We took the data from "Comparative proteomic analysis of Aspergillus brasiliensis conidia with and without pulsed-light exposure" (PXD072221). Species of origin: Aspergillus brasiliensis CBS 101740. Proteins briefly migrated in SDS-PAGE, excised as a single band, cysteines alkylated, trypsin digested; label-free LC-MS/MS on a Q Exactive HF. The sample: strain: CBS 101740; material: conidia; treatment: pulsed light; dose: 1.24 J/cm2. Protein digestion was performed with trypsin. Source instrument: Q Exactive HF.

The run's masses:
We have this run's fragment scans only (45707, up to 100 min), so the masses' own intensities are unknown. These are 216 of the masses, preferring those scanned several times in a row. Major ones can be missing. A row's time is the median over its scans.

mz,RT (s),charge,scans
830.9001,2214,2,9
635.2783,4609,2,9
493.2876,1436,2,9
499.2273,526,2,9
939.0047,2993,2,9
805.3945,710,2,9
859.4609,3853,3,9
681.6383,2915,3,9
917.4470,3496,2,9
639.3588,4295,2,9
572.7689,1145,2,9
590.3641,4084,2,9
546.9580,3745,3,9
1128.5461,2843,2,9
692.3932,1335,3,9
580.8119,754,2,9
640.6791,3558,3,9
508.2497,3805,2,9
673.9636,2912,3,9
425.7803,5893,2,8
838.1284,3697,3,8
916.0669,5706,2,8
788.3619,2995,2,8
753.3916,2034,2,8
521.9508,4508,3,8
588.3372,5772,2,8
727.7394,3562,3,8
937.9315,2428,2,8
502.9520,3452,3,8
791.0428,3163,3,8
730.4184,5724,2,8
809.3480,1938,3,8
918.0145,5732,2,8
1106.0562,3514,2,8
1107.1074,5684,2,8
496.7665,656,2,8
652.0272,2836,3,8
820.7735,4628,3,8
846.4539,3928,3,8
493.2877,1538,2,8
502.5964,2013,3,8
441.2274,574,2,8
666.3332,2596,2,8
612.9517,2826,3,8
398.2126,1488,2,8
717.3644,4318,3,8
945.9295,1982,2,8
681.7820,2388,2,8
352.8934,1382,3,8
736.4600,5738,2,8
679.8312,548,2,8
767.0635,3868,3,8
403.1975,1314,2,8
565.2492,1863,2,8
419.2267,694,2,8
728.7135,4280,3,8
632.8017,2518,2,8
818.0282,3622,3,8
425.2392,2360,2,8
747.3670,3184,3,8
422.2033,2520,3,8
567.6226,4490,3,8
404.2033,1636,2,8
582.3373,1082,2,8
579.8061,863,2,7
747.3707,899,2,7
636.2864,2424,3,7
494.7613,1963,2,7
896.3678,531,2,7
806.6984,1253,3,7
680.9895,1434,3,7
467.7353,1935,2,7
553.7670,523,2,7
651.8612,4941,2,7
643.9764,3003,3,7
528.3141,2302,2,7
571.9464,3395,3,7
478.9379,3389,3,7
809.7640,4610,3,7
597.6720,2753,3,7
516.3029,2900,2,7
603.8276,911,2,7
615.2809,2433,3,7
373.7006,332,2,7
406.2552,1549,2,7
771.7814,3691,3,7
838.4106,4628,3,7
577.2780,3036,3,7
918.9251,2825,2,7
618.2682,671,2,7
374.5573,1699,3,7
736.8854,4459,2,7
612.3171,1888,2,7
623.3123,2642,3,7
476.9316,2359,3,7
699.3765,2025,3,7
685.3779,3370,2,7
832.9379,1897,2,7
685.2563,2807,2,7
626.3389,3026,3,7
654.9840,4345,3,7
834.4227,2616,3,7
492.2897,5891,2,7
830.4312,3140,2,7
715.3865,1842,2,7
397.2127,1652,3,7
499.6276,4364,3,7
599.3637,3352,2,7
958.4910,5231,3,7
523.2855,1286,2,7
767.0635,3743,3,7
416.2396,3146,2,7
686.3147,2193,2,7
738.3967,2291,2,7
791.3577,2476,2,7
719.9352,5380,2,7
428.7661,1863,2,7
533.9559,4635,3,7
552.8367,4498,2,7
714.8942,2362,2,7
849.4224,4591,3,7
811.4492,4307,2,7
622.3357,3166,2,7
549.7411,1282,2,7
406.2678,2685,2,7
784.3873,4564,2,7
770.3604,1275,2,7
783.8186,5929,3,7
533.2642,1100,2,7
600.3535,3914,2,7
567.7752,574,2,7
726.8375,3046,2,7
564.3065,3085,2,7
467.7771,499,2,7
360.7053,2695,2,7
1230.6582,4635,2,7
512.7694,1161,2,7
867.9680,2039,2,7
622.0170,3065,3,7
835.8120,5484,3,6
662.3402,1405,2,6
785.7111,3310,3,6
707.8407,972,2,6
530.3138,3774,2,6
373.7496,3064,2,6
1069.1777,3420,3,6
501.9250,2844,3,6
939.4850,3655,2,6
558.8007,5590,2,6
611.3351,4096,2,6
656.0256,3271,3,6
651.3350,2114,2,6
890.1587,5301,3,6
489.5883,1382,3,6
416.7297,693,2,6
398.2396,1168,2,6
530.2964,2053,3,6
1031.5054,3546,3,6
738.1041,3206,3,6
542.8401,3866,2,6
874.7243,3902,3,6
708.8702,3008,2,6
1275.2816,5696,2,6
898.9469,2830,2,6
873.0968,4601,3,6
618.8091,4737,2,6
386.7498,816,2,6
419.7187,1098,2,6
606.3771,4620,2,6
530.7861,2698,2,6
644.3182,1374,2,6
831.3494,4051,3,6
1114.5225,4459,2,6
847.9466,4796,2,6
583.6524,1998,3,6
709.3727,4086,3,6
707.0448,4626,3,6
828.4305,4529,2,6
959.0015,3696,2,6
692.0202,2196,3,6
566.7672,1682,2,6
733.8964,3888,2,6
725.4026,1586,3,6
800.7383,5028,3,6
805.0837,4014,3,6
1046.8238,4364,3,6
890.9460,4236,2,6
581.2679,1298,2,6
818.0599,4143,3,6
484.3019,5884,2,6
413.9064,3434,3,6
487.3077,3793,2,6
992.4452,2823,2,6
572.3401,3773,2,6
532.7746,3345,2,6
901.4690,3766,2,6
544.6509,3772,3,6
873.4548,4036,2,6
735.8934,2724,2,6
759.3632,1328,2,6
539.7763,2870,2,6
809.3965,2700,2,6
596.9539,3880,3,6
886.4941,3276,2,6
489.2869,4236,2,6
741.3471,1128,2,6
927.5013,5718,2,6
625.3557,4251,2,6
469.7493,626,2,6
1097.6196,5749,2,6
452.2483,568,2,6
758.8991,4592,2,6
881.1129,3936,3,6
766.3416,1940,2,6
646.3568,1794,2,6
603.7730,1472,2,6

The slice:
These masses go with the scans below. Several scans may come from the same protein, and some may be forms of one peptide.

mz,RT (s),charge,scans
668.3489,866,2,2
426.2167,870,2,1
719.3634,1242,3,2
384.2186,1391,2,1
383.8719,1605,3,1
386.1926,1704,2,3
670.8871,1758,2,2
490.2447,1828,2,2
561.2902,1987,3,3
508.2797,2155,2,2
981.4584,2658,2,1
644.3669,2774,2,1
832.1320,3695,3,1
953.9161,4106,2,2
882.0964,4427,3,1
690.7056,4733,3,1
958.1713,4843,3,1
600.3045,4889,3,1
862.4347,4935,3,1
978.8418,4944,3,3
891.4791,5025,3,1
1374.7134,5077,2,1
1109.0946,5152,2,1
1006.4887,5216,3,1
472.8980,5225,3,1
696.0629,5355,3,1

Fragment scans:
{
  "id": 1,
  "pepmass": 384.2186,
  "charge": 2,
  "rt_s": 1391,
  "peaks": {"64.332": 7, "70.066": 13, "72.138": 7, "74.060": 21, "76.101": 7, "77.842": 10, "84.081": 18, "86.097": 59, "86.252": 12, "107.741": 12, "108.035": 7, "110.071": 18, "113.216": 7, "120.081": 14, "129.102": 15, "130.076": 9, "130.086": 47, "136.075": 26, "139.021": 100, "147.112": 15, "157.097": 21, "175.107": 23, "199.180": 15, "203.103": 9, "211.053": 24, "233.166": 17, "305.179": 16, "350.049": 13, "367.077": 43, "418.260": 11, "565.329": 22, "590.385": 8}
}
First choice: TTFLGTK
Conf.: more likely than not
Close rivals: none
From: PCI domain-containing protein (ASPBRDRAFT_190948, A0A1L9V1I8), if the peptide is right
Ion assignments:
74.060 → a1
84.081 → imm K-NH3
86.097 → imm L/I
120.081 → imm F
129.102 → y1-H2O
130.086 → y1-NH3
147.112 → y1
175.107 → a2
203.103 → b2
305.179 → y3
418.260 → y4
565.329 → y5

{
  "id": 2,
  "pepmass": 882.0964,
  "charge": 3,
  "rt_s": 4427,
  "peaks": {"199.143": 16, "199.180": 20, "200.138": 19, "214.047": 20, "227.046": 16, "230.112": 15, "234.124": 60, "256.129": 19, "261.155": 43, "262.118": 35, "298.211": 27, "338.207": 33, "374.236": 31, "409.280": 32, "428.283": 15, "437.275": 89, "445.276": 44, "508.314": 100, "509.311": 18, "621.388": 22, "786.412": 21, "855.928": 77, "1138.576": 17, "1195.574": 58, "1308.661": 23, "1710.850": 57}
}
First choice: NFDTTQNIPSAFIGTNHYFLTSR
Conf.: highly likely
Close rivals: none
From: Uncharacterized protein (ASPBRDRAFT_123856, A0A1L9UM59)
Ion assignments:
234.124 → a2
256.129 → internal PSA
262.118 → b2
786.412 → y6
855.928 → y15++
1195.574 → y10
1308.661 → y11
1710.850 → y15

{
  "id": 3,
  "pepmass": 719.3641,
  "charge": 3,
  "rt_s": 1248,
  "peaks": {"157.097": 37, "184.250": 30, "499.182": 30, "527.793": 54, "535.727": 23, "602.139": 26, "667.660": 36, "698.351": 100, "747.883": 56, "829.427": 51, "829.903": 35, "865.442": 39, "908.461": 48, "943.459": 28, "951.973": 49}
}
First choice: GVPSSAYVPEDERPKPANSR
Conf.: highly likely
Close rivals: none
From: RNB domain-containing protein (ASPBRDRAFT_53918, A0A1L9UQA1)
Ion assignments:
157.097 → b2
527.793 → y9++
698.351 → y12++
747.883 → y13++
829.427 → y14++
908.461 → y16++
943.459 → y17-NH3++
951.973 → y17++

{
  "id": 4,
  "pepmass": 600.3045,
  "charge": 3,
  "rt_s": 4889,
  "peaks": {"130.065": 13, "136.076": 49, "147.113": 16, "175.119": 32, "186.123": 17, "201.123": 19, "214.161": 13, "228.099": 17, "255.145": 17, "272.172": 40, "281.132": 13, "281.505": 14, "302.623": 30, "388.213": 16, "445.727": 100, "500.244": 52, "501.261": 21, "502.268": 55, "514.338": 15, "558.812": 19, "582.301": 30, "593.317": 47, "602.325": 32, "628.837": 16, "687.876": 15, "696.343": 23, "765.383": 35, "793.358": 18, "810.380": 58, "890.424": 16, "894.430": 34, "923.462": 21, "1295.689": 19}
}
First choice: unassigned

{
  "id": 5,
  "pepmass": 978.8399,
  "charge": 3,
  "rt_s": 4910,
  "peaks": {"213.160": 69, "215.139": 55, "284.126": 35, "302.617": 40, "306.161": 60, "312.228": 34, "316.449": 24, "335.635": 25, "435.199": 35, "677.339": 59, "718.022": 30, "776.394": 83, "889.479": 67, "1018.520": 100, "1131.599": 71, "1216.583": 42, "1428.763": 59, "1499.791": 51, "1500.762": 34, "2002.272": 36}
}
First choice: IVVFVNKVDAIDDPEM[Oxidation]LELVELEMR via the M+2 peak
Conf.: highly likely
Close rivals: none
From: Elongation factor Tu (ASPBRDRAFT_122169, A0A1L9UQ07)
Ion assignments:
213.160 → b2
306.161 → y2
312.228 → b3
435.199 → y3
677.339 → y5
776.394 → y6
889.479 → y7
1018.520 → y8
1131.599 → y9
1428.763 → b13

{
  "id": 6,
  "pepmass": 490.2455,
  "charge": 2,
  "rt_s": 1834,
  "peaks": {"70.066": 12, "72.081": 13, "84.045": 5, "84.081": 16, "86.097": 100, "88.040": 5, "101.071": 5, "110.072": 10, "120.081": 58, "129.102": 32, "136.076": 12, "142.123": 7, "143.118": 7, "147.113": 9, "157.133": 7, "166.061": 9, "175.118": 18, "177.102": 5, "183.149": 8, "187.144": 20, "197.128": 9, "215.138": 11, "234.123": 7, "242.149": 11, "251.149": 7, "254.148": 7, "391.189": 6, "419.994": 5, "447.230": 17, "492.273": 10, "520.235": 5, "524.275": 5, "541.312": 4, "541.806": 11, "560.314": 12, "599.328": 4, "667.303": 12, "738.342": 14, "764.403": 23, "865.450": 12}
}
First choice: AGLAFESER
Conf.: almost certain
Close rivals: none
From: 6-phosphogluconate dehydrogenase NADP-binding domain-containing protein (ASPBRDRAFT_45500, A0A1L9UEX3)
Ion assignments:
84.045 → imm E-H2O
86.097 → imm L/I
101.071 → a2
120.081 → imm F
175.118 → y1
242.149 → b3
391.189 → y3
520.235 → y4
667.303 → y5
738.342 → y6

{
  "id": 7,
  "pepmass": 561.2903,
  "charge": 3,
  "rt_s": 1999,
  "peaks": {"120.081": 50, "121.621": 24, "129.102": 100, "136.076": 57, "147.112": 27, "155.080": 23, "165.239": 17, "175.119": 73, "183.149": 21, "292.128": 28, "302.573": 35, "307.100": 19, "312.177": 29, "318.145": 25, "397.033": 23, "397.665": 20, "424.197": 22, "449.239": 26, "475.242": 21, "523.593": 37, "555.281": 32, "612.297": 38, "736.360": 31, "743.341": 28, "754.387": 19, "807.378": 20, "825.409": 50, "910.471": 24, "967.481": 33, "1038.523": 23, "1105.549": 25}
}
First choice: LPGYAAAAGFSNIHHR
Conf.: almost certain
Close rivals: none
From: S-adenosyl-L-methionine-dependent methyltransferase (ASPBRDRAFT_37182, A0A1L9V227)
Ion assignments:
120.081 → imm F
136.076 → imm Y
155.080 → internal PG
175.119 → y1
183.149 → a2
292.128 → internal GYA
312.177 → y2
318.145 → internal PGY
449.239 → y3
475.242 → y8-H2O++
523.593 → y15+++
555.281 → y10++
736.360 → y14++
754.387 → b15++
910.471 → y7
967.481 → y8
1038.523 → y9

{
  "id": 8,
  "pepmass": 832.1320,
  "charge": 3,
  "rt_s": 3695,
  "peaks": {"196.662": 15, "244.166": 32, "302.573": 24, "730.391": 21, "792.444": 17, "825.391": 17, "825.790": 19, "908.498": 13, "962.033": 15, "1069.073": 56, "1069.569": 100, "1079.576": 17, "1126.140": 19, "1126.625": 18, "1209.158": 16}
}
First choice: RIQEAFEIATSGRPGPVLVDLPK via the M+1 peak
Conf.: about even
Close rivals: none
From: Acetolactate synthase (ASPBRDRAFT_55175, A0A1L9UJX2), if the peptide is right
Ion assignments:
244.166 → y2
730.391 → b13++
825.790 → parent-H2O+++
962.033 → b18++
1069.073 → b20++
1069.569 → b20++ iso1

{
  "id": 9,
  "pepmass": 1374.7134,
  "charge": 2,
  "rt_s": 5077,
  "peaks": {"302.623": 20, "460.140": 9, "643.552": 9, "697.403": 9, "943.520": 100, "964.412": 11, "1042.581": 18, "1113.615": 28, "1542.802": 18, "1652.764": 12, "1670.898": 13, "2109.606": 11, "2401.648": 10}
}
First choice: LSYDEVDAAIQGTSALAVPGITADTLR via the M+1 peak
Conf.: about even
Close rivals: none
From: RNB domain-containing protein (ASPBRDRAFT_53918, A0A1L9UQA1), if the peptide is right
Ion assignments:
943.520 → y9
964.412 → b9
1042.581 → y10
1113.615 → y11
1670.898 → y17

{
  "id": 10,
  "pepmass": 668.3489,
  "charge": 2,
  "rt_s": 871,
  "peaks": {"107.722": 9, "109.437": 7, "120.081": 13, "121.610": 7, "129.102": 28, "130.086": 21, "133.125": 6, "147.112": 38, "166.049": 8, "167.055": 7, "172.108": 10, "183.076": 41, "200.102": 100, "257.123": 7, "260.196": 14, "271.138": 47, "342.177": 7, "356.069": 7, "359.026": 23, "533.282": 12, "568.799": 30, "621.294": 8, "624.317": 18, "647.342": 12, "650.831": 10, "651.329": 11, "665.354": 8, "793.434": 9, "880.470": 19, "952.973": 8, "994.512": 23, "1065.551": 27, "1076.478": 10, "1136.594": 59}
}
First choice: AQAANSKEEFLK
Conf.: almost certain
Close rivals: none
From: DDHD domain-containing protein (ASPBRDRAFT_44431, A0A1L9UIG8)
Ion assignments:
120.081 → imm F
129.102 → y1-H2O
130.086 → y1-NH3
147.112 → y1
172.108 → a2
183.076 → b2-NH3
200.102 → b2
257.123 → internal AAN
260.196 → y2
271.138 → b3
342.177 → b4
533.282 → y9++
568.799 → y10++
624.317 → y11-NH3++
647.342 → y5-H2O
665.354 → y5
793.434 → y6
880.470 → y7
994.512 → y8
1065.551 → y9
1136.594 → y10

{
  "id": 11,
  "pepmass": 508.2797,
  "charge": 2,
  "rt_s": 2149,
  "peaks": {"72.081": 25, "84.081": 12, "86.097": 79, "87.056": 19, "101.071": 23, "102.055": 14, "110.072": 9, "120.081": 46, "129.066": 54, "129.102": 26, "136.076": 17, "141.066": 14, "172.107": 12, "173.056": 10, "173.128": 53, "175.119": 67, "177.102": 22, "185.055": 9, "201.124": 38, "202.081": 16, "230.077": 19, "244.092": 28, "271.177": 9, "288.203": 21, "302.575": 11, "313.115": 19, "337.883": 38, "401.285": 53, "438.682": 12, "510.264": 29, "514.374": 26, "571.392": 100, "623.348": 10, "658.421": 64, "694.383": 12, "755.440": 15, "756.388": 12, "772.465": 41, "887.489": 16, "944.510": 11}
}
First choice: AGDNSGLLLR
Conf.: almost certain
Close rivals: none
From: Elongation factor Tu (ASPBRDRAFT_122169, A0A1L9UQ07)
Ion assignments:
86.097 → imm L/I
87.056 → imm N
101.071 → a2
129.066 → b2
173.056 → internal GD
175.119 → y1
202.081 → internal NS
230.077 → internal DN
244.092 → b3
271.177 → y2-NH3
288.203 → y2
401.285 → y3
514.374 → y4
571.392 → y5
658.421 → y6
755.440 → y7-NH3
772.465 → y7
887.489 → y8
944.510 → y9

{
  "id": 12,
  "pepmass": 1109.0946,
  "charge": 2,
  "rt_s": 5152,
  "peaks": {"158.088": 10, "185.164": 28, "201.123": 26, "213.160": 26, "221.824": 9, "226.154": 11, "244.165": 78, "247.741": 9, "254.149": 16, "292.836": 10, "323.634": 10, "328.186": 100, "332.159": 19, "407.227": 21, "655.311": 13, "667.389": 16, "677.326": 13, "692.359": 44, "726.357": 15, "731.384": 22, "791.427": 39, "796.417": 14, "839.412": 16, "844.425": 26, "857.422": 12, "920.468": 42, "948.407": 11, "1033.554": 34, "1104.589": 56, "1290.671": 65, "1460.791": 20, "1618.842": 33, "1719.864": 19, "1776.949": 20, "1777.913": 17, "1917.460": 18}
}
First choice: VLDIGTGTGLWAIEVGDLYPK
Conf.: almost certain
Close rivals: none
From: S-adenosyl-L-methionine-dependent methyltransferase (ASPBRDRAFT_37182, A0A1L9V227)
Ion assignments:
185.164 → a2
213.160 → b2
226.154 → y2-H2O
244.165 → y2
328.186 → b3
407.227 → y3
692.359 → y6
791.427 → y7
796.417 → b9-H2O
920.468 → y8
1033.554 → y9
1104.589 → y10
1290.671 → y11
1618.842 → y15

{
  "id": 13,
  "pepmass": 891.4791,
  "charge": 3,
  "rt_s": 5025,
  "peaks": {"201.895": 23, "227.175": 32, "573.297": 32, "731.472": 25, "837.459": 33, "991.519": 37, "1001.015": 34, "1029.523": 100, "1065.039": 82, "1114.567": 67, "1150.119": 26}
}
First choice: LLFAVAGPDDAVQRVEPYIVGVMGR
Conf.: highly likely
Close rivals: none
From: 6-phosphogluconate dehydrogenase NADP-binding domain-containing protein (ASPBRDRAFT_45500, A0A1L9UEX3)
Ion assignments:
227.175 → b2
837.459 → y15++
1001.015 → y18++
1029.523 → y19++
1065.039 → y20++
1114.567 → y21++

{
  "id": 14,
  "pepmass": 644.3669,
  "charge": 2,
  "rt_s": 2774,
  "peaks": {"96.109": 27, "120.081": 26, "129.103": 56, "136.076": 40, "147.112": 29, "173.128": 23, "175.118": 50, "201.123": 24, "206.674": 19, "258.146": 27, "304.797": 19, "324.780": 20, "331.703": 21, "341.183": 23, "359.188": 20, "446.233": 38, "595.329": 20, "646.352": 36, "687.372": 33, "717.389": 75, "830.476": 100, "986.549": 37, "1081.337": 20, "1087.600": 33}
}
First choice: VTTGVLASLPSSR
Conf.: almost certain
Close rivals: none
From: ABC transporter domain-containing protein (ASPBRDRAFT_199043, A0A1L9UAG4)
Ion assignments:
173.128 → a2
175.118 → y1
201.123 → b2
258.146 → internal TGV
341.183 → b4-H2O
359.188 → b4
446.233 → y4
646.352 → y6
717.389 → y7
830.476 → y8
986.549 → y10
1087.600 → y11

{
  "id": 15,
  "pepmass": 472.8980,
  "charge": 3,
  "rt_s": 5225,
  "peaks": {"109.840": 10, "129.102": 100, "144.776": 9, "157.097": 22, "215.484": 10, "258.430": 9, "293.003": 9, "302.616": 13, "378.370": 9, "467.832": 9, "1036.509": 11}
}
First choice: KSPDSGPNAEGVMK
Conf.: about even
Close rivals: none
From: MADS-box domain-containing protein (ASPBRDRAFT_191870, A0A1L9UVD4), if the peptide is right
Ion assignments:
129.102 → y1-H2O
157.097 → b3++

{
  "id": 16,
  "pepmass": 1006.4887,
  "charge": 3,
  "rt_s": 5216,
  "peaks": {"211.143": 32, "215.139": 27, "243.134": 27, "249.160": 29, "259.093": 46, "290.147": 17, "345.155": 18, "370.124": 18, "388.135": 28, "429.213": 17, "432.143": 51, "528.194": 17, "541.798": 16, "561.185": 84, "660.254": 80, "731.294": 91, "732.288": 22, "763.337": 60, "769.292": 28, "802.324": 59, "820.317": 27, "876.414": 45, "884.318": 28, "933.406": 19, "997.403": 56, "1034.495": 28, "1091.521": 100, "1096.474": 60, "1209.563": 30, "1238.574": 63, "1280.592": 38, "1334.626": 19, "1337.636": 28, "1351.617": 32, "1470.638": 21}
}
First choice: ELLTTYGFEGEETPIVFGSALC[Carbamidomethyl]AIEDR
Conf.: highly likely
Close rivals: none
From: Elongation factor Tu (ASPBRDRAFT_122169, A0A1L9UQ07)
Ion assignments:
215.139 → a2
243.134 → b2
290.147 → y2
345.155 → internal ALC[Carbamidomethyl]
763.337 → y6
876.414 → y7
1034.495 → y9
1091.521 → y10
1238.574 → y11
1337.636 → y12
1351.617 → b12-H2O
1470.638 → b13

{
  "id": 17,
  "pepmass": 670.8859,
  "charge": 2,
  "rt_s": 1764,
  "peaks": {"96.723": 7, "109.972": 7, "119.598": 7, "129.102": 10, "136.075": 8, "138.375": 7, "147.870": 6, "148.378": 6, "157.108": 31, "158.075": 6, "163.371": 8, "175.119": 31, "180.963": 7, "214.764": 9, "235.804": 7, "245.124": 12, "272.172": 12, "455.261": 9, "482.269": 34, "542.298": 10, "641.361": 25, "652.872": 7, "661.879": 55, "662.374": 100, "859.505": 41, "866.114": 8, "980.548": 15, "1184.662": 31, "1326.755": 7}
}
First choice: RPLDTVAVGAVSR
Conf.: highly likely
Close rivals: none
From: DDHD domain-containing protein (ASPBRDRAFT_44431, A0A1L9UIG8)
Ion assignments:
157.108 → y1-H2O
175.119 → y1
245.124 → y2-NH3
455.261 → b9++
482.269 → b4
661.879 → parent-H2O++
662.374 → parent-NH3++
859.505 → y9
980.548 → b10
1184.662 → y12

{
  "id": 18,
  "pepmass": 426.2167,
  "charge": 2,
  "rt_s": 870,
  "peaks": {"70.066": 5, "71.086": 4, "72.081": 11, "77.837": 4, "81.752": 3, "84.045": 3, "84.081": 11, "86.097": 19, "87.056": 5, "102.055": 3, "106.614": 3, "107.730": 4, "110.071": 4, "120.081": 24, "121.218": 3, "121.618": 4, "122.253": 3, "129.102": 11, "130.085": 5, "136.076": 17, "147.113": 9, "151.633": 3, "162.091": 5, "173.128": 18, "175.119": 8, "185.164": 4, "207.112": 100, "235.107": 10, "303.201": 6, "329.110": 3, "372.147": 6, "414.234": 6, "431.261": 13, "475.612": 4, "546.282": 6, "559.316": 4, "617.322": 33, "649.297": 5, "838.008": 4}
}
First choice: SFADQGVK
Conf.: almost certain
Close rivals: none
From: Velvet domain-containing protein (ASPBRDRAFT_598754, A0A1L9UH14)
Ion assignments:
72.081 → imm V
84.045 → imm Q-NH3
84.081 → imm K-NH3
120.081 → imm F
129.102 → y1-H2O
130.085 → y1-NH3
147.113 → y1
207.112 → a2
235.107 → b2
303.201 → y3
372.147 → internal ADQG
414.234 → y4-NH3
431.261 → y4
546.282 → y5
617.322 → y6

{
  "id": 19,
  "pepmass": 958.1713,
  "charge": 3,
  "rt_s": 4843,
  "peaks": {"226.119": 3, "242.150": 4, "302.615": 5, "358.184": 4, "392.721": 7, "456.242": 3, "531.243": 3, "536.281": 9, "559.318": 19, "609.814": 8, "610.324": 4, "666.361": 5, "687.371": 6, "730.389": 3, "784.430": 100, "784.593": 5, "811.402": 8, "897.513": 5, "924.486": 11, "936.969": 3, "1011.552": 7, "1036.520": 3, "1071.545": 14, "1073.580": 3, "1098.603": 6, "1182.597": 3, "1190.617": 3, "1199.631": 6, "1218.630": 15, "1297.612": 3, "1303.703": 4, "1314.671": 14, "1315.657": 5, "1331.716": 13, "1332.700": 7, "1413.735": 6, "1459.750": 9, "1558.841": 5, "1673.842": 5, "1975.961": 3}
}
First choice: NSRPLNEIFFLQVDTSNIPGAPSLSR
Conf.: almost certain
Close rivals: none
From: Uncharacterized protein (ASPBRDRAFT_123856, A0A1L9UM59)
Ion assignments:
226.119 → internal PGA
242.150 → internal LQ
358.184 → b3
392.721 → y8++
456.242 → internal LQVD
536.281 → b9++
559.318 → y5
609.814 → b10++
666.361 → b11++
687.371 → y7
730.389 → b12++
784.430 → y8
811.402 → b7
897.513 → y9
924.486 → b8
1011.552 → y10
1036.520 → b18-NH3++
1071.545 → b9
1098.603 → y11
1182.597 → y12-NH3
1199.631 → y12
1218.630 → b10
1314.671 → y13
1331.716 → b11
1413.735 → y14
1459.750 → b12
1558.841 → b13
1673.842 → b14
1975.961 → b17

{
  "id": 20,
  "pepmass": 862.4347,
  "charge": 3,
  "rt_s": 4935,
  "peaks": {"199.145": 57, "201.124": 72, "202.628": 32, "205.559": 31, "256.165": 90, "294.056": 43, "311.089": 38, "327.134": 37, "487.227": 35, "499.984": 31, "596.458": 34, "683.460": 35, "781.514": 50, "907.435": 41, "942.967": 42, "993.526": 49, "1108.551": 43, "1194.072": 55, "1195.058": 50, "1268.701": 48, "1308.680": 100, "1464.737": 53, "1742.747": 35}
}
First choice: VVGLNSMASDFGVTVDYLDRDLAK
Conf.: highly likely
Close rivals: none
From: PCI domain-containing protein (ASPBRDRAFT_190948, A0A1L9V1I8)
Ion assignments:
199.145 → b2
201.124 → y2-NH3
256.165 → b3
907.435 → y16++
942.967 → y17++
993.526 → y8
1108.551 → y9
1194.072 → y22++
1308.680 → y11
1464.737 → y13

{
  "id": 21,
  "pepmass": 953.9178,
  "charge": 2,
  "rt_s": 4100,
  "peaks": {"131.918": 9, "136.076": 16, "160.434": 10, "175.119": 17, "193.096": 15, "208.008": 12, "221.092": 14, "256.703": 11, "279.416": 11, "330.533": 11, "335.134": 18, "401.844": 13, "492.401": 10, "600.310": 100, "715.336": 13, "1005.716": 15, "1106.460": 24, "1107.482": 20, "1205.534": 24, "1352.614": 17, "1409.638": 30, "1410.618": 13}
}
First choice: GYNYGFVEFDDPGAAER
Conf.: almost certain
Close rivals: none
From: RRM domain-containing protein (ASPBRDRAFT_28942, A0A1L9UPT0)
Ion assignments:
136.076 → imm Y
175.119 → y1
193.096 → a2
221.092 → b2
335.134 → b3
600.310 → y6
715.336 → y7
1205.534 → y11
1352.614 → y12
1409.638 → y13

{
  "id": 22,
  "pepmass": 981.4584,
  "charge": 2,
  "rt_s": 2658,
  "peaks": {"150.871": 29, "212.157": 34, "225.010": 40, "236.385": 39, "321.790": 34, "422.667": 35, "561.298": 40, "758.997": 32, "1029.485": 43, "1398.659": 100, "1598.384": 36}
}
First choice: SSIQM[Oxidation]PSNAFSAYPTTSR via the M+1 peak
Conf.: about even
Close rivals: none
From: Velvet domain-containing protein (ASPBRDRAFT_598754, A0A1L9UH14), if the peptide is right
Ion assignments:
561.298 → y5
1029.485 → y9
1398.659 → y13

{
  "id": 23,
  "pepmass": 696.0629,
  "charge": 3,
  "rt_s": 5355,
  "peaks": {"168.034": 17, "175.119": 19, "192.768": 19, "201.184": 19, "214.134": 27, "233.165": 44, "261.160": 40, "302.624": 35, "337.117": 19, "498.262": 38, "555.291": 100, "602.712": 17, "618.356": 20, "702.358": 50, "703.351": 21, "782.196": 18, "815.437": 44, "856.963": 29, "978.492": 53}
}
First choice: IFLPPIGGLTVYIFGPPER
Conf.: highly likely
Close rivals: none
From: Aldolase (ASPBRDRAFT_134899, A0A1L9U838)
Ion assignments:
175.119 → y1
233.165 → a2
261.160 → b2
498.262 → y4
555.291 → y5
702.358 → y6
815.437 → y7
856.963 → y16++
978.492 → y8

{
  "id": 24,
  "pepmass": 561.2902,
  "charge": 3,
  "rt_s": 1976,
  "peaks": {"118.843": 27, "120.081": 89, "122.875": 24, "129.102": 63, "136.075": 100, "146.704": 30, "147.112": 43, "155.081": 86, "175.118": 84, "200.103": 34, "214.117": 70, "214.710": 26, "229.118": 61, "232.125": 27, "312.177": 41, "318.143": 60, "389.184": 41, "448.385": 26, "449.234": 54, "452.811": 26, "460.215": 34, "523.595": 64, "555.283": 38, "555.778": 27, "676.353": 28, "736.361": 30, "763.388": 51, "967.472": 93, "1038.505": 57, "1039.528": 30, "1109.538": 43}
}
Same precursor as scan 7 and at about the same time. Shared peaks include that scan's y1, y2, y3, y8, y9, y10++, y14++ and y15+++.
First choice: LPGYAAAAGFSNIHHR
Conf.: almost certain
Close rivals: none
From: S-adenosyl-L-methionine-dependent methyltransferase (ASPBRDRAFT_37182, A0A1L9V227)
Ion assignments:
120.081 → imm F
136.075 → imm Y
155.081 → internal PG
175.118 → y1
200.103 → internal AAG
214.117 → internal AAA
312.177 → y2
318.143 → internal PGY
449.234 → y3
460.215 → internal PGYAA
523.595 → y15+++
555.283 → y10++
676.353 → y5
736.361 → y14++
763.388 → y6
967.472 → y8
1038.505 → y9
1109.538 → y10

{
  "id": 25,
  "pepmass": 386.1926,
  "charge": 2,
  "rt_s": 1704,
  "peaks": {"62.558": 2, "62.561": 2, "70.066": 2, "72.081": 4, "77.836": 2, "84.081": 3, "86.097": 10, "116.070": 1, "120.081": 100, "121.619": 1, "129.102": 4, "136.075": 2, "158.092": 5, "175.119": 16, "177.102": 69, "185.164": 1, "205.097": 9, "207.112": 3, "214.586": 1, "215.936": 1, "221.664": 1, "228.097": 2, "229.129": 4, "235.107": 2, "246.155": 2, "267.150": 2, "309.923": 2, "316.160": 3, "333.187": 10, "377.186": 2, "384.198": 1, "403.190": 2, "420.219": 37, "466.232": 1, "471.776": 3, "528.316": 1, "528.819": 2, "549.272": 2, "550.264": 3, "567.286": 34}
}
First choice: GFFSSAR
Conf.: almost certain
Close rivals: none
From: Uncharacterized protein (ASPBRDRAFT_123856, A0A1L9UM59)
Ion assignments:
120.081 → imm F
158.092 → y1-NH3
175.119 → y1
177.102 → a2
205.097 → b2
207.112 → internal FS-CO
229.129 → y2-NH3
235.107 → internal FS
246.155 → y2
316.160 → y3-NH3
333.187 → y3
377.186 → parent-H2O++
403.190 → y4-NH3
420.219 → y4
549.272 → y5-H2O
550.264 → y5-NH3
567.286 → y5

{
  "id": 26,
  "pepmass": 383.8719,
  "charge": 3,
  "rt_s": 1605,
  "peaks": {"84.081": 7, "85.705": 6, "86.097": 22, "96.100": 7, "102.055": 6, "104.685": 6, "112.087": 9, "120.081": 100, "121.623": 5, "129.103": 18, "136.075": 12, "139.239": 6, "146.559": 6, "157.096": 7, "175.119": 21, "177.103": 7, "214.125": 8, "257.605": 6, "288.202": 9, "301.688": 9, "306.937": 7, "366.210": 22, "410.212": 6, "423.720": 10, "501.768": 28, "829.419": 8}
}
First choice: FGVDEGTLRR
Conf.: almost certain
Close rivals: none
From: Aldolase (ASPBRDRAFT_134899, A0A1L9U838)
Ion assignments:
86.097 → imm L/I
102.055 → imm E
112.087 → imm R-NH3
120.081 → imm F
129.103 → internal GV-CO
157.096 → internal GV
175.119 → y1
177.103 → a2
301.688 → y5++
366.210 → y6++
423.720 → y7++
501.768 → y9++
829.419 → y7-NH3

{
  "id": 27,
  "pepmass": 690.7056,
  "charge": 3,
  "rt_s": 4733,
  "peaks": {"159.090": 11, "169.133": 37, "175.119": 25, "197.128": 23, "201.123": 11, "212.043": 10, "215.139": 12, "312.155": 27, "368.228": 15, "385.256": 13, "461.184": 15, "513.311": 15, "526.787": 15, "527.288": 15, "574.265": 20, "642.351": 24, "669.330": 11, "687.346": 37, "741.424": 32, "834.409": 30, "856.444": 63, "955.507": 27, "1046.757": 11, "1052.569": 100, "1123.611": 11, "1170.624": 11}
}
First choice: IAM[Oxidation]GGQLFLAPVDVEQPLR
Conf.: almost certain
Close rivals: none
From: S-adenosyl-L-methionine-dependent methyltransferase (ASPBRDRAFT_37182, A0A1L9V227)
Ion assignments:
169.133 → internal PV-CO
175.119 → y1
197.128 → internal PV
312.155 → internal PVD
368.228 → y3-NH3
385.256 → y3
513.311 → y4
526.787 → y9++
527.288 → y9++ iso1
574.265 → b6
642.351 → y5
669.330 → b7-H2O
687.346 → b7
741.424 → y6
834.409 → b8
856.444 → y7
955.507 → y8
1052.569 → y9
1123.611 → y10

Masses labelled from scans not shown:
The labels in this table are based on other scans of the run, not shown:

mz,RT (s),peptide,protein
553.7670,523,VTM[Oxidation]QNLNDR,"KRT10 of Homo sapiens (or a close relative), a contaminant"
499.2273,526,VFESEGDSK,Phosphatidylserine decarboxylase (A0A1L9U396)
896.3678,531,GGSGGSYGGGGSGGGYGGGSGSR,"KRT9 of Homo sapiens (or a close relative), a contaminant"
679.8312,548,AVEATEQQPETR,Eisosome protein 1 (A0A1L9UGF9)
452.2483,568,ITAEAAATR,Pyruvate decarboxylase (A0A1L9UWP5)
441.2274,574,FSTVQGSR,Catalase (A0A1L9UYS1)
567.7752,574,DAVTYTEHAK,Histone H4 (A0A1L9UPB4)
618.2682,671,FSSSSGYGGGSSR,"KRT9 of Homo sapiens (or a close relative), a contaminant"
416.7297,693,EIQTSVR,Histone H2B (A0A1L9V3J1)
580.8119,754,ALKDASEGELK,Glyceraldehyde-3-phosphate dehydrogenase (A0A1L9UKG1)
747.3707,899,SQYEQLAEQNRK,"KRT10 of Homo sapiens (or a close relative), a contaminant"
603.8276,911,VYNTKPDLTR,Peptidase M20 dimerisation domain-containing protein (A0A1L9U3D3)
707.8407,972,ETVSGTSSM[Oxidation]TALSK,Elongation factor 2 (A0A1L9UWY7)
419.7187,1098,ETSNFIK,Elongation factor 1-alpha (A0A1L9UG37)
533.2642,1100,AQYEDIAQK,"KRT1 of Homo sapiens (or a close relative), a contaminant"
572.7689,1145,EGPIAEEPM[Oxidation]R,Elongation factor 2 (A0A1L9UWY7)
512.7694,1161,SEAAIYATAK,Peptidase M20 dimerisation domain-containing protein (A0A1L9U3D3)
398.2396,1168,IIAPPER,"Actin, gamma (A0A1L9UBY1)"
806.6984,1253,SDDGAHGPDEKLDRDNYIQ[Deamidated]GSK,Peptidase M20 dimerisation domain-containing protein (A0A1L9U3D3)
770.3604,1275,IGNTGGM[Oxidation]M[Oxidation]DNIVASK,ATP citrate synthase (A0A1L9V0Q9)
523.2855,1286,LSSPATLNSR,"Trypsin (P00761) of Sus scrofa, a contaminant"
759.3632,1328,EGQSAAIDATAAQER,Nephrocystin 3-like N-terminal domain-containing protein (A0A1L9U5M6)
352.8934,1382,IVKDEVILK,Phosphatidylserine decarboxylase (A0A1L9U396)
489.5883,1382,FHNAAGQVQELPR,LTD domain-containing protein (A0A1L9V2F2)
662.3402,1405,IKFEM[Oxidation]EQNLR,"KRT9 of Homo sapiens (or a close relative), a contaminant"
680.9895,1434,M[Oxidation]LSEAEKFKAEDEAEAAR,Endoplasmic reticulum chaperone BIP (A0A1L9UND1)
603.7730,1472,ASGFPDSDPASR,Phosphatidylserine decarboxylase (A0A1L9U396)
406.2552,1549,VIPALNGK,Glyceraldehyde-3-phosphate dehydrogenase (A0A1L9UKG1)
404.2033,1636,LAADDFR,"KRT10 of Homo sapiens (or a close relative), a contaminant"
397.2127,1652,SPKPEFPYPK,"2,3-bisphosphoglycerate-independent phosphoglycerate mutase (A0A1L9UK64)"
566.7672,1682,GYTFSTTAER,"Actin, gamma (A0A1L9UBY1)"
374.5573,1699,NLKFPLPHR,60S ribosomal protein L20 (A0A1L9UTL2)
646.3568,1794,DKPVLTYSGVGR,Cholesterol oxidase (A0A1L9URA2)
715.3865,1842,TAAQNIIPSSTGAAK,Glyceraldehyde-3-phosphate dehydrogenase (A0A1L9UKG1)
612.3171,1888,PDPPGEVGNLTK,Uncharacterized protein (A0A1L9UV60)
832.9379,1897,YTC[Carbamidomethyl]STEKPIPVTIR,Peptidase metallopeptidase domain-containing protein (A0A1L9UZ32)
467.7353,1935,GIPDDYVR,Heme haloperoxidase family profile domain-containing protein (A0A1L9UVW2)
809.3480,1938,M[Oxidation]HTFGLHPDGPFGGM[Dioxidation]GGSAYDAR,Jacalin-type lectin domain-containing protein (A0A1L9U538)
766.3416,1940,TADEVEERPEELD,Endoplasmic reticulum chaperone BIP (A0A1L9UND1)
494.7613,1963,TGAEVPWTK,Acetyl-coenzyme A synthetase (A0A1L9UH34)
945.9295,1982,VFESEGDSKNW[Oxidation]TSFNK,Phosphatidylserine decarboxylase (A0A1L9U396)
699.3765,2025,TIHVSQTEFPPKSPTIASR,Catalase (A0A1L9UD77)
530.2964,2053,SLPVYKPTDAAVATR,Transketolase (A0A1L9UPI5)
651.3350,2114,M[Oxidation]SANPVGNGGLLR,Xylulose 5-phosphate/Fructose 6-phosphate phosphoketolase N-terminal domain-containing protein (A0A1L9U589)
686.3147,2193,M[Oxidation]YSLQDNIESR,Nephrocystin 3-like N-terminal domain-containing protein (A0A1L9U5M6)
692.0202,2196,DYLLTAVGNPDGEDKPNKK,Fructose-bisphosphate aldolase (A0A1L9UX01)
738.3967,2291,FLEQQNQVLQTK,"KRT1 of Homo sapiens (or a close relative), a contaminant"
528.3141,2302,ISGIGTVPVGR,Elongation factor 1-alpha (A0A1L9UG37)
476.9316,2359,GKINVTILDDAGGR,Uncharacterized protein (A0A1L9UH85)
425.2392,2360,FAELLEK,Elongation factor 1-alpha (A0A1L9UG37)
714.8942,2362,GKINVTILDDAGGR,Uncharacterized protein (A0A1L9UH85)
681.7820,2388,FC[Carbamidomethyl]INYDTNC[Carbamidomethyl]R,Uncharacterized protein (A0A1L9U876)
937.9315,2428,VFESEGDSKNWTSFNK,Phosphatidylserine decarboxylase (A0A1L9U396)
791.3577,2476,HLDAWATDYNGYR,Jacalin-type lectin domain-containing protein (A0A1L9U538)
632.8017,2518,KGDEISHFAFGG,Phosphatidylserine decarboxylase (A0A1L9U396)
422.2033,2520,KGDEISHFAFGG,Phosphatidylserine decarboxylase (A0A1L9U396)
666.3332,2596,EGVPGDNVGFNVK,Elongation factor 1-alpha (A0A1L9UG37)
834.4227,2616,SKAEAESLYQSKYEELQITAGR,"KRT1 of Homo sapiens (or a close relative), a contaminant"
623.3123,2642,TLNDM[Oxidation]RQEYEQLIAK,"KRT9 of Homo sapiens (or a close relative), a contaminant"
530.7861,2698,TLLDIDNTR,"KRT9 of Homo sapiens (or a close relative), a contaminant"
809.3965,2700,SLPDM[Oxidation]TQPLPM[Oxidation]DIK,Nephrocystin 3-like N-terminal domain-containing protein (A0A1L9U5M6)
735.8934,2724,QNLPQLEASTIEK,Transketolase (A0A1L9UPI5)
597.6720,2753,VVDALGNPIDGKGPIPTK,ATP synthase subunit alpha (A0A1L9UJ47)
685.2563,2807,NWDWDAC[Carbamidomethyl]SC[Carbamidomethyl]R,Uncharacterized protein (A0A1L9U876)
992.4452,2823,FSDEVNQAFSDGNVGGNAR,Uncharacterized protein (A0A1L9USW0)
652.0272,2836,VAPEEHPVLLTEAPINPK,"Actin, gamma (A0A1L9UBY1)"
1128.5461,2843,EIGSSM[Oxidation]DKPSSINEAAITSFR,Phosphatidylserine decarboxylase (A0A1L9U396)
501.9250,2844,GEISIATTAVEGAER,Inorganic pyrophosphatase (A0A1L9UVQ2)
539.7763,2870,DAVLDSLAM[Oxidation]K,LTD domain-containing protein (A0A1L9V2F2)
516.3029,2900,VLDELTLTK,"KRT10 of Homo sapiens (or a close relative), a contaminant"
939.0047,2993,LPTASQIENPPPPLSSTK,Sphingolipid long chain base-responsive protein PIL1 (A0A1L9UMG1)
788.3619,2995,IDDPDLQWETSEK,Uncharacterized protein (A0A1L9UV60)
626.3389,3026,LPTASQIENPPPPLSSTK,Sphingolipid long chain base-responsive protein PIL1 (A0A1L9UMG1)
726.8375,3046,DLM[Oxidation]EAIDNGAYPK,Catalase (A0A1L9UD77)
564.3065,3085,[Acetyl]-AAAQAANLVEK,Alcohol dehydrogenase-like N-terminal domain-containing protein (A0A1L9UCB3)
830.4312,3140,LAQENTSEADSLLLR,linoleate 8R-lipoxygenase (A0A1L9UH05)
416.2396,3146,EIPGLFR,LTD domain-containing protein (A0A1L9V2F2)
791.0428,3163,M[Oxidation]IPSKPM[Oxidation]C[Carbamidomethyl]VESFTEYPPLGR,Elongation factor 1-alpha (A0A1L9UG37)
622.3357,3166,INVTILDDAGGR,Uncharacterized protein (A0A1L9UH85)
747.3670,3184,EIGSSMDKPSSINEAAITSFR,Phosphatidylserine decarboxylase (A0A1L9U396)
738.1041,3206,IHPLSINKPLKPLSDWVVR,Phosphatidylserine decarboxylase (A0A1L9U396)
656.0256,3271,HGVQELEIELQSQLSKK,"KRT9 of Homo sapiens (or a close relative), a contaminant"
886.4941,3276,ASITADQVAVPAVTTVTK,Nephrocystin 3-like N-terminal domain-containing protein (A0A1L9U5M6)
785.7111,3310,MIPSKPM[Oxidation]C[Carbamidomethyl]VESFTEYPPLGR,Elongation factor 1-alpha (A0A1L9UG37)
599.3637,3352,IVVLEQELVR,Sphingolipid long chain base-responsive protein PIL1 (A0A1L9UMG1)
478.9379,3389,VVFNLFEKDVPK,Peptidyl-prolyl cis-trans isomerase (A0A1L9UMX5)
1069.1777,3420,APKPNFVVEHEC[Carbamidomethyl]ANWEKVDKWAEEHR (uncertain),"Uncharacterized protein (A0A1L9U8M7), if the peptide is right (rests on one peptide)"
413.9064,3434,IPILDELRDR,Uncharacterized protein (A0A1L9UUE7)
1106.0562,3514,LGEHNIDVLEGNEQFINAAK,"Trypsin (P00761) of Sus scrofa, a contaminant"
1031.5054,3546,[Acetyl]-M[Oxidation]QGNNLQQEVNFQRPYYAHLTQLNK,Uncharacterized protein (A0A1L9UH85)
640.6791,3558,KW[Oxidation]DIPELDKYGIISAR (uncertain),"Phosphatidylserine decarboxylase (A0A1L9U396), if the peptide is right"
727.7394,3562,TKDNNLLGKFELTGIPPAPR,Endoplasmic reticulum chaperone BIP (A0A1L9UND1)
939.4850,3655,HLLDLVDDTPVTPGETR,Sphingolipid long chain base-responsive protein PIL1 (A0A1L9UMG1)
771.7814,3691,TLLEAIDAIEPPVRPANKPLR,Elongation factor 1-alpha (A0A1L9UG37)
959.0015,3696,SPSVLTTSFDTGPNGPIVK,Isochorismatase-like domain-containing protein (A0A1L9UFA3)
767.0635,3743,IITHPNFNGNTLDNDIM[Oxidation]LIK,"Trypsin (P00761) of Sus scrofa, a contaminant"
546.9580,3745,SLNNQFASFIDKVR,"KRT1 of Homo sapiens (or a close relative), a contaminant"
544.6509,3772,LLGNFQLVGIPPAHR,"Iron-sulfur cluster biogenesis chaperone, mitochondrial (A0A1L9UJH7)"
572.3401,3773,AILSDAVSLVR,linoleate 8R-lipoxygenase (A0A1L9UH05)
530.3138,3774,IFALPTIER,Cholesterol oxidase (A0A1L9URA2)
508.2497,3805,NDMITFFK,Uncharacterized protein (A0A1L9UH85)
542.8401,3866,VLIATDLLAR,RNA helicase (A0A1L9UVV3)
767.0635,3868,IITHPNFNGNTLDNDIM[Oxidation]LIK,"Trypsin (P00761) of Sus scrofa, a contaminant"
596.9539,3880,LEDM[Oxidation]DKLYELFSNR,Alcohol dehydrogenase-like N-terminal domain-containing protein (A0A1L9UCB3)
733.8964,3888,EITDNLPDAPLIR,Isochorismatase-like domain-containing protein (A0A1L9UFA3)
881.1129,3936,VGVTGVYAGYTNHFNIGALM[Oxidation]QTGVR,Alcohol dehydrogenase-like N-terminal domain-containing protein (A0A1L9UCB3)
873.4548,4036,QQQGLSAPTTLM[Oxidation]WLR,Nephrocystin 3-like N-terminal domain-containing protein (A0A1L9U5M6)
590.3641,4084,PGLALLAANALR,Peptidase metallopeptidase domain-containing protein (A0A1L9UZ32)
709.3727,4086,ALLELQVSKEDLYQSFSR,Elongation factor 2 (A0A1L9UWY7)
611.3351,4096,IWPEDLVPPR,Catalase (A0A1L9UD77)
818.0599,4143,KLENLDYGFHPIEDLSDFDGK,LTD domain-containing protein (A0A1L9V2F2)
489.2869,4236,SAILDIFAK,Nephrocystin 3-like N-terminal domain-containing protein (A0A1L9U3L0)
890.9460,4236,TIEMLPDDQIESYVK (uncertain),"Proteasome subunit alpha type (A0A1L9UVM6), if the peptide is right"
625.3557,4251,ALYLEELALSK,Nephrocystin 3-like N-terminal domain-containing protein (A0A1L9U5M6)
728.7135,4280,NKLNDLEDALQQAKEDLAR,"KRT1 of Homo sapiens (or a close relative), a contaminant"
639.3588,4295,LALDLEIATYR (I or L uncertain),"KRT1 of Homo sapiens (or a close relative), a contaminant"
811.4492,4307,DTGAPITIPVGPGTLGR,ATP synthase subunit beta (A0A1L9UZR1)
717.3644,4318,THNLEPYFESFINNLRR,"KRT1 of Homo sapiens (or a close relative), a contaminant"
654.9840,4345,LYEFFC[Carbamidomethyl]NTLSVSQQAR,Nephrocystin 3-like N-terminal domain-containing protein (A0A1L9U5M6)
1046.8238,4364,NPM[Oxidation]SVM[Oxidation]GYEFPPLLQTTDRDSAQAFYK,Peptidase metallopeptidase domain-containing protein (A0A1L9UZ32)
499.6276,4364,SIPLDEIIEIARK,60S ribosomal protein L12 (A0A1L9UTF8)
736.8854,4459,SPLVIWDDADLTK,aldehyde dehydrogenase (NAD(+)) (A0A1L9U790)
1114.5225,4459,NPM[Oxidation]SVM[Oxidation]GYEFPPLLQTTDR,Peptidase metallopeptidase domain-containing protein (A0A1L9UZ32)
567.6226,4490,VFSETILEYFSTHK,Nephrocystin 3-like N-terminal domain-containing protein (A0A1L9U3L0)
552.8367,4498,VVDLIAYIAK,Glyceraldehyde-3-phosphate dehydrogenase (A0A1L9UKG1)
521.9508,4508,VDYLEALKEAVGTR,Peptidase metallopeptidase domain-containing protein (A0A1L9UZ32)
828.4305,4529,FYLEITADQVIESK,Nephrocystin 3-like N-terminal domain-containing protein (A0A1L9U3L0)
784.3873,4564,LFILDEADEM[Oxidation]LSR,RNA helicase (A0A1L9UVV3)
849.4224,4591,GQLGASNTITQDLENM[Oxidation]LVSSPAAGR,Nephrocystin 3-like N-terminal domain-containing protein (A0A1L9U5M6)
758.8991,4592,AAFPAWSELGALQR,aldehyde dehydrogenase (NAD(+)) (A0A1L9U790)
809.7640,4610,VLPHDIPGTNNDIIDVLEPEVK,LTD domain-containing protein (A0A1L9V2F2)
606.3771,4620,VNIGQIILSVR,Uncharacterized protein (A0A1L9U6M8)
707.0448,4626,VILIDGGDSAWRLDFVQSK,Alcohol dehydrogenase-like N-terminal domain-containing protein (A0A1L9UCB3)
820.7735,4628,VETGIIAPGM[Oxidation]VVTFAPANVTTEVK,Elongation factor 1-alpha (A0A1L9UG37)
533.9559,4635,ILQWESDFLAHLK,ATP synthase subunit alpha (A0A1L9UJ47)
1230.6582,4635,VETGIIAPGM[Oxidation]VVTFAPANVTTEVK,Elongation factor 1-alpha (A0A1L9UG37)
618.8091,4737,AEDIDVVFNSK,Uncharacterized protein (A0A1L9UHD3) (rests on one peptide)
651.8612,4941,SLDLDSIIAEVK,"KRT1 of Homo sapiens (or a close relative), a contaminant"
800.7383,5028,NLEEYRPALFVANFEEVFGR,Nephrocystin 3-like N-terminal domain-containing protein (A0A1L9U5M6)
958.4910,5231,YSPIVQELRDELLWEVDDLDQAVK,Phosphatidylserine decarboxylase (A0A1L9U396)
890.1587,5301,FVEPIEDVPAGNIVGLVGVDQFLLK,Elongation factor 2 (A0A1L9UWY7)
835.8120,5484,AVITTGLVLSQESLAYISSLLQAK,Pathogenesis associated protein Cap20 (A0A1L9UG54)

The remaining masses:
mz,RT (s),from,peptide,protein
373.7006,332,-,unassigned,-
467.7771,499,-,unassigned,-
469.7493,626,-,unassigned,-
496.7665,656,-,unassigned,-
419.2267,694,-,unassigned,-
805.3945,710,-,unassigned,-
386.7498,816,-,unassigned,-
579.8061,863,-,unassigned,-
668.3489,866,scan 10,AQAANSKEEFLK,DDHD domain-containing protein (A0A1L9UIG8)
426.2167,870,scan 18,SFADQGVK,Velvet domain-containing protein (A0A1L9UH14)
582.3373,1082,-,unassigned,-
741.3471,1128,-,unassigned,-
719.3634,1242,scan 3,GVPSSAYVPEDERPKPANSR,RNB domain-containing protein (A0A1L9UQA1)
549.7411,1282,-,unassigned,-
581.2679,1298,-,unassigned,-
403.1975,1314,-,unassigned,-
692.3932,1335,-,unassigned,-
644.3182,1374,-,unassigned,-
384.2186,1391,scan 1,TTFLGTK (uncertain),"PCI domain-containing protein (A0A1L9V1I8), if the peptide is right"
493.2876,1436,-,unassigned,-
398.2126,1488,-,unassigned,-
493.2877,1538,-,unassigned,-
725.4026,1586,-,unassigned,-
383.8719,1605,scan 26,FGVDEGTLRR,Aldolase (A0A1L9U838)
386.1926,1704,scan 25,GFFSSAR,Uncharacterized protein (A0A1L9UM59)
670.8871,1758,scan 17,RPLDTVAVGAVSR,DDHD domain-containing protein (A0A1L9UIG8)
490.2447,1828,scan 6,AGLAFESER,6-phosphogluconate dehydrogenase NADP-binding domain-containing protein (A0A1L9UEX3)
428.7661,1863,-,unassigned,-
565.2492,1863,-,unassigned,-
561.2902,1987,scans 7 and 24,LPGYAAAAGFSNIHHR,S-adenosyl-L-methionine-dependent methyltransferase (A0A1L9V227)
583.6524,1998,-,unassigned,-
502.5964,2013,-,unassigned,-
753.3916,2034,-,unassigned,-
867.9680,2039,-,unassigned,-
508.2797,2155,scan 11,AGDNSGLLLR,Elongation factor Tu (A0A1L9UQ07)
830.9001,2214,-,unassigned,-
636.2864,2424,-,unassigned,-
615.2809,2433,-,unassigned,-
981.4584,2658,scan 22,SSIQM[Oxidation]PSNAFSAYPTTSR via the M+1 peak (uncertain),"Velvet domain-containing protein (A0A1L9UH14), if the peptide is right"
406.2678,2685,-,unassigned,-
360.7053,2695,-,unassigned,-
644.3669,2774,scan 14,VTTGVLASLPSSR,ABC transporter domain-containing protein (A0A1L9UAG4)
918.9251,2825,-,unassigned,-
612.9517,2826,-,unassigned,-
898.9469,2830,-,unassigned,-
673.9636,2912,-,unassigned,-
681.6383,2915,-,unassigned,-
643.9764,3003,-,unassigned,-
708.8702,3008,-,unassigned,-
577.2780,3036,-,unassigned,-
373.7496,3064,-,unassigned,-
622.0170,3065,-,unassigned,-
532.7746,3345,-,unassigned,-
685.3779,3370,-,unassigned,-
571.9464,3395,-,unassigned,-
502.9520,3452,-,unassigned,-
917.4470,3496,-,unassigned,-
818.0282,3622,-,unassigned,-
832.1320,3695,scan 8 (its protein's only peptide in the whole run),RIQEAFEIATSGRPGPVLVDLPK via the M+1 peak (uncertain),"Acetolactate synthase (A0A1L9UJX2), if the peptide is right (rests on one peptide)"
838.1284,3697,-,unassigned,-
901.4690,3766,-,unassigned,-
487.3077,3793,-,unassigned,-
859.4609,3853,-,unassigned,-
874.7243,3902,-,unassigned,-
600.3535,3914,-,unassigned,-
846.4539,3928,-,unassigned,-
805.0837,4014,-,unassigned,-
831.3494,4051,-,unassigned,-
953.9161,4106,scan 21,GYNYGFVEFDDPGAAER,RRM domain-containing protein (A0A1L9UPT0)
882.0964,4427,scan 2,NFDTTQNIPSAFIGTNHYFLTSR,Uncharacterized protein (A0A1L9UM59)
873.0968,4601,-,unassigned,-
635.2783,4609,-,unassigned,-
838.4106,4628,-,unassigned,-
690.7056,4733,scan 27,IAM[Oxidation]GGQLFLAPVDVEQPLR,S-adenosyl-L-methionine-dependent methyltransferase (A0A1L9V227)
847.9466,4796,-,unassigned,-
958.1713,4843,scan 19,NSRPLNEIFFLQVDTSNIPGAPSLSR,Uncharacterized protein (A0A1L9UM59)
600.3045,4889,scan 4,unassigned,-
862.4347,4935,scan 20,VVGLNSMASDFGVTVDYLDRDLAK,PCI domain-containing protein (A0A1L9V1I8)
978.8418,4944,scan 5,IVVFVNKVDAIDDPEM[Oxidation]LELVELEMR via the M+2 peak,Elongation factor Tu (A0A1L9UQ07)
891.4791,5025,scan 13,LLFAVAGPDDAVQRVEPYIVGVMGR,6-phosphogluconate dehydrogenase NADP-binding domain-containing protein (A0A1L9UEX3)
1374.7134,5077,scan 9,LSYDEVDAAIQGTSALAVPGITADTLR via the M+1 peak (uncertain),"RNB domain-containing protein (A0A1L9UQA1), if the peptide is right"
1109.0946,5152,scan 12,VLDIGTGTGLWAIEVGDLYPK,S-adenosyl-L-methionine-dependent methyltransferase (A0A1L9V227)
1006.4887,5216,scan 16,ELLTTYGFEGEETPIVFGSALC[Carbamidomethyl]AIEDR,Elongation factor Tu (A0A1L9UQ07)
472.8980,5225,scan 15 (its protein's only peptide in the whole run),KSPDSGPNAEGVMK (only a guess),"MADS-box domain-containing protein (A0A1L9UVD4), if the peptide is right (rests on one peptide)"
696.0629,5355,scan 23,IFLPPIGGLTVYIFGPPER,Aldolase (A0A1L9U838)
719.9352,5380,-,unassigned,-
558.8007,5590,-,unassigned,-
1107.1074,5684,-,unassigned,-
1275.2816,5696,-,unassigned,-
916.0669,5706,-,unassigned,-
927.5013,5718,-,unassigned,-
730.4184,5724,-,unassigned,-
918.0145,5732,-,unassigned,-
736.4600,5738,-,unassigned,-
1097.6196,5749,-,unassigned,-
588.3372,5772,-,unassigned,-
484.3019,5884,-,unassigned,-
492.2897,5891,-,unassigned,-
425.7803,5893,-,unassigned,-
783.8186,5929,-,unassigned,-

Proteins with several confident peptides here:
- Scans 2, 19 and 25: 3 peptides of Uncharacterized protein (ASPBRDRAFT_123856, A0A1L9UM59). These scans cover residues 11-36, 69-91 and 206-212 of its 224 residues.
- Scans 5, 11 and 16: 3 peptides of Elongation factor Tu (ASPBRDRAFT_122169, A0A1L9UQ07). These scans cover residues 171-222 and 314-323 of its 439 residues.
- Scans 6 and 13: 2 peptides of 6-phosphogluconate dehydrogenase NADP-binding domain-containing protein (ASPBRDRAFT_45500, A0A1L9UEX3). These scans cover residues 123-147 and 288-296 of its 309 residues.
- Scans 7, 12, 24 and 27: 3 peptides of S-adenosyl-L-methionine-dependent methyltransferase (ASPBRDRAFT_37182, A0A1L9V227). These scans cover residues 92-131 and 247-262 of its 341 residues.
- Scans 10 and 17: 2 peptides of DDHD domain-containing protein (ASPBRDRAFT_44431, A0A1L9UIG8). These scans cover residues 41-52 and 117-129 of its 154 residues.
- Scans 23 and 26: 2 peptides of Aldolase (ASPBRDRAFT_134899, A0A1L9U838). These scans cover residues 213-222 and 243-261 of its 785 residues.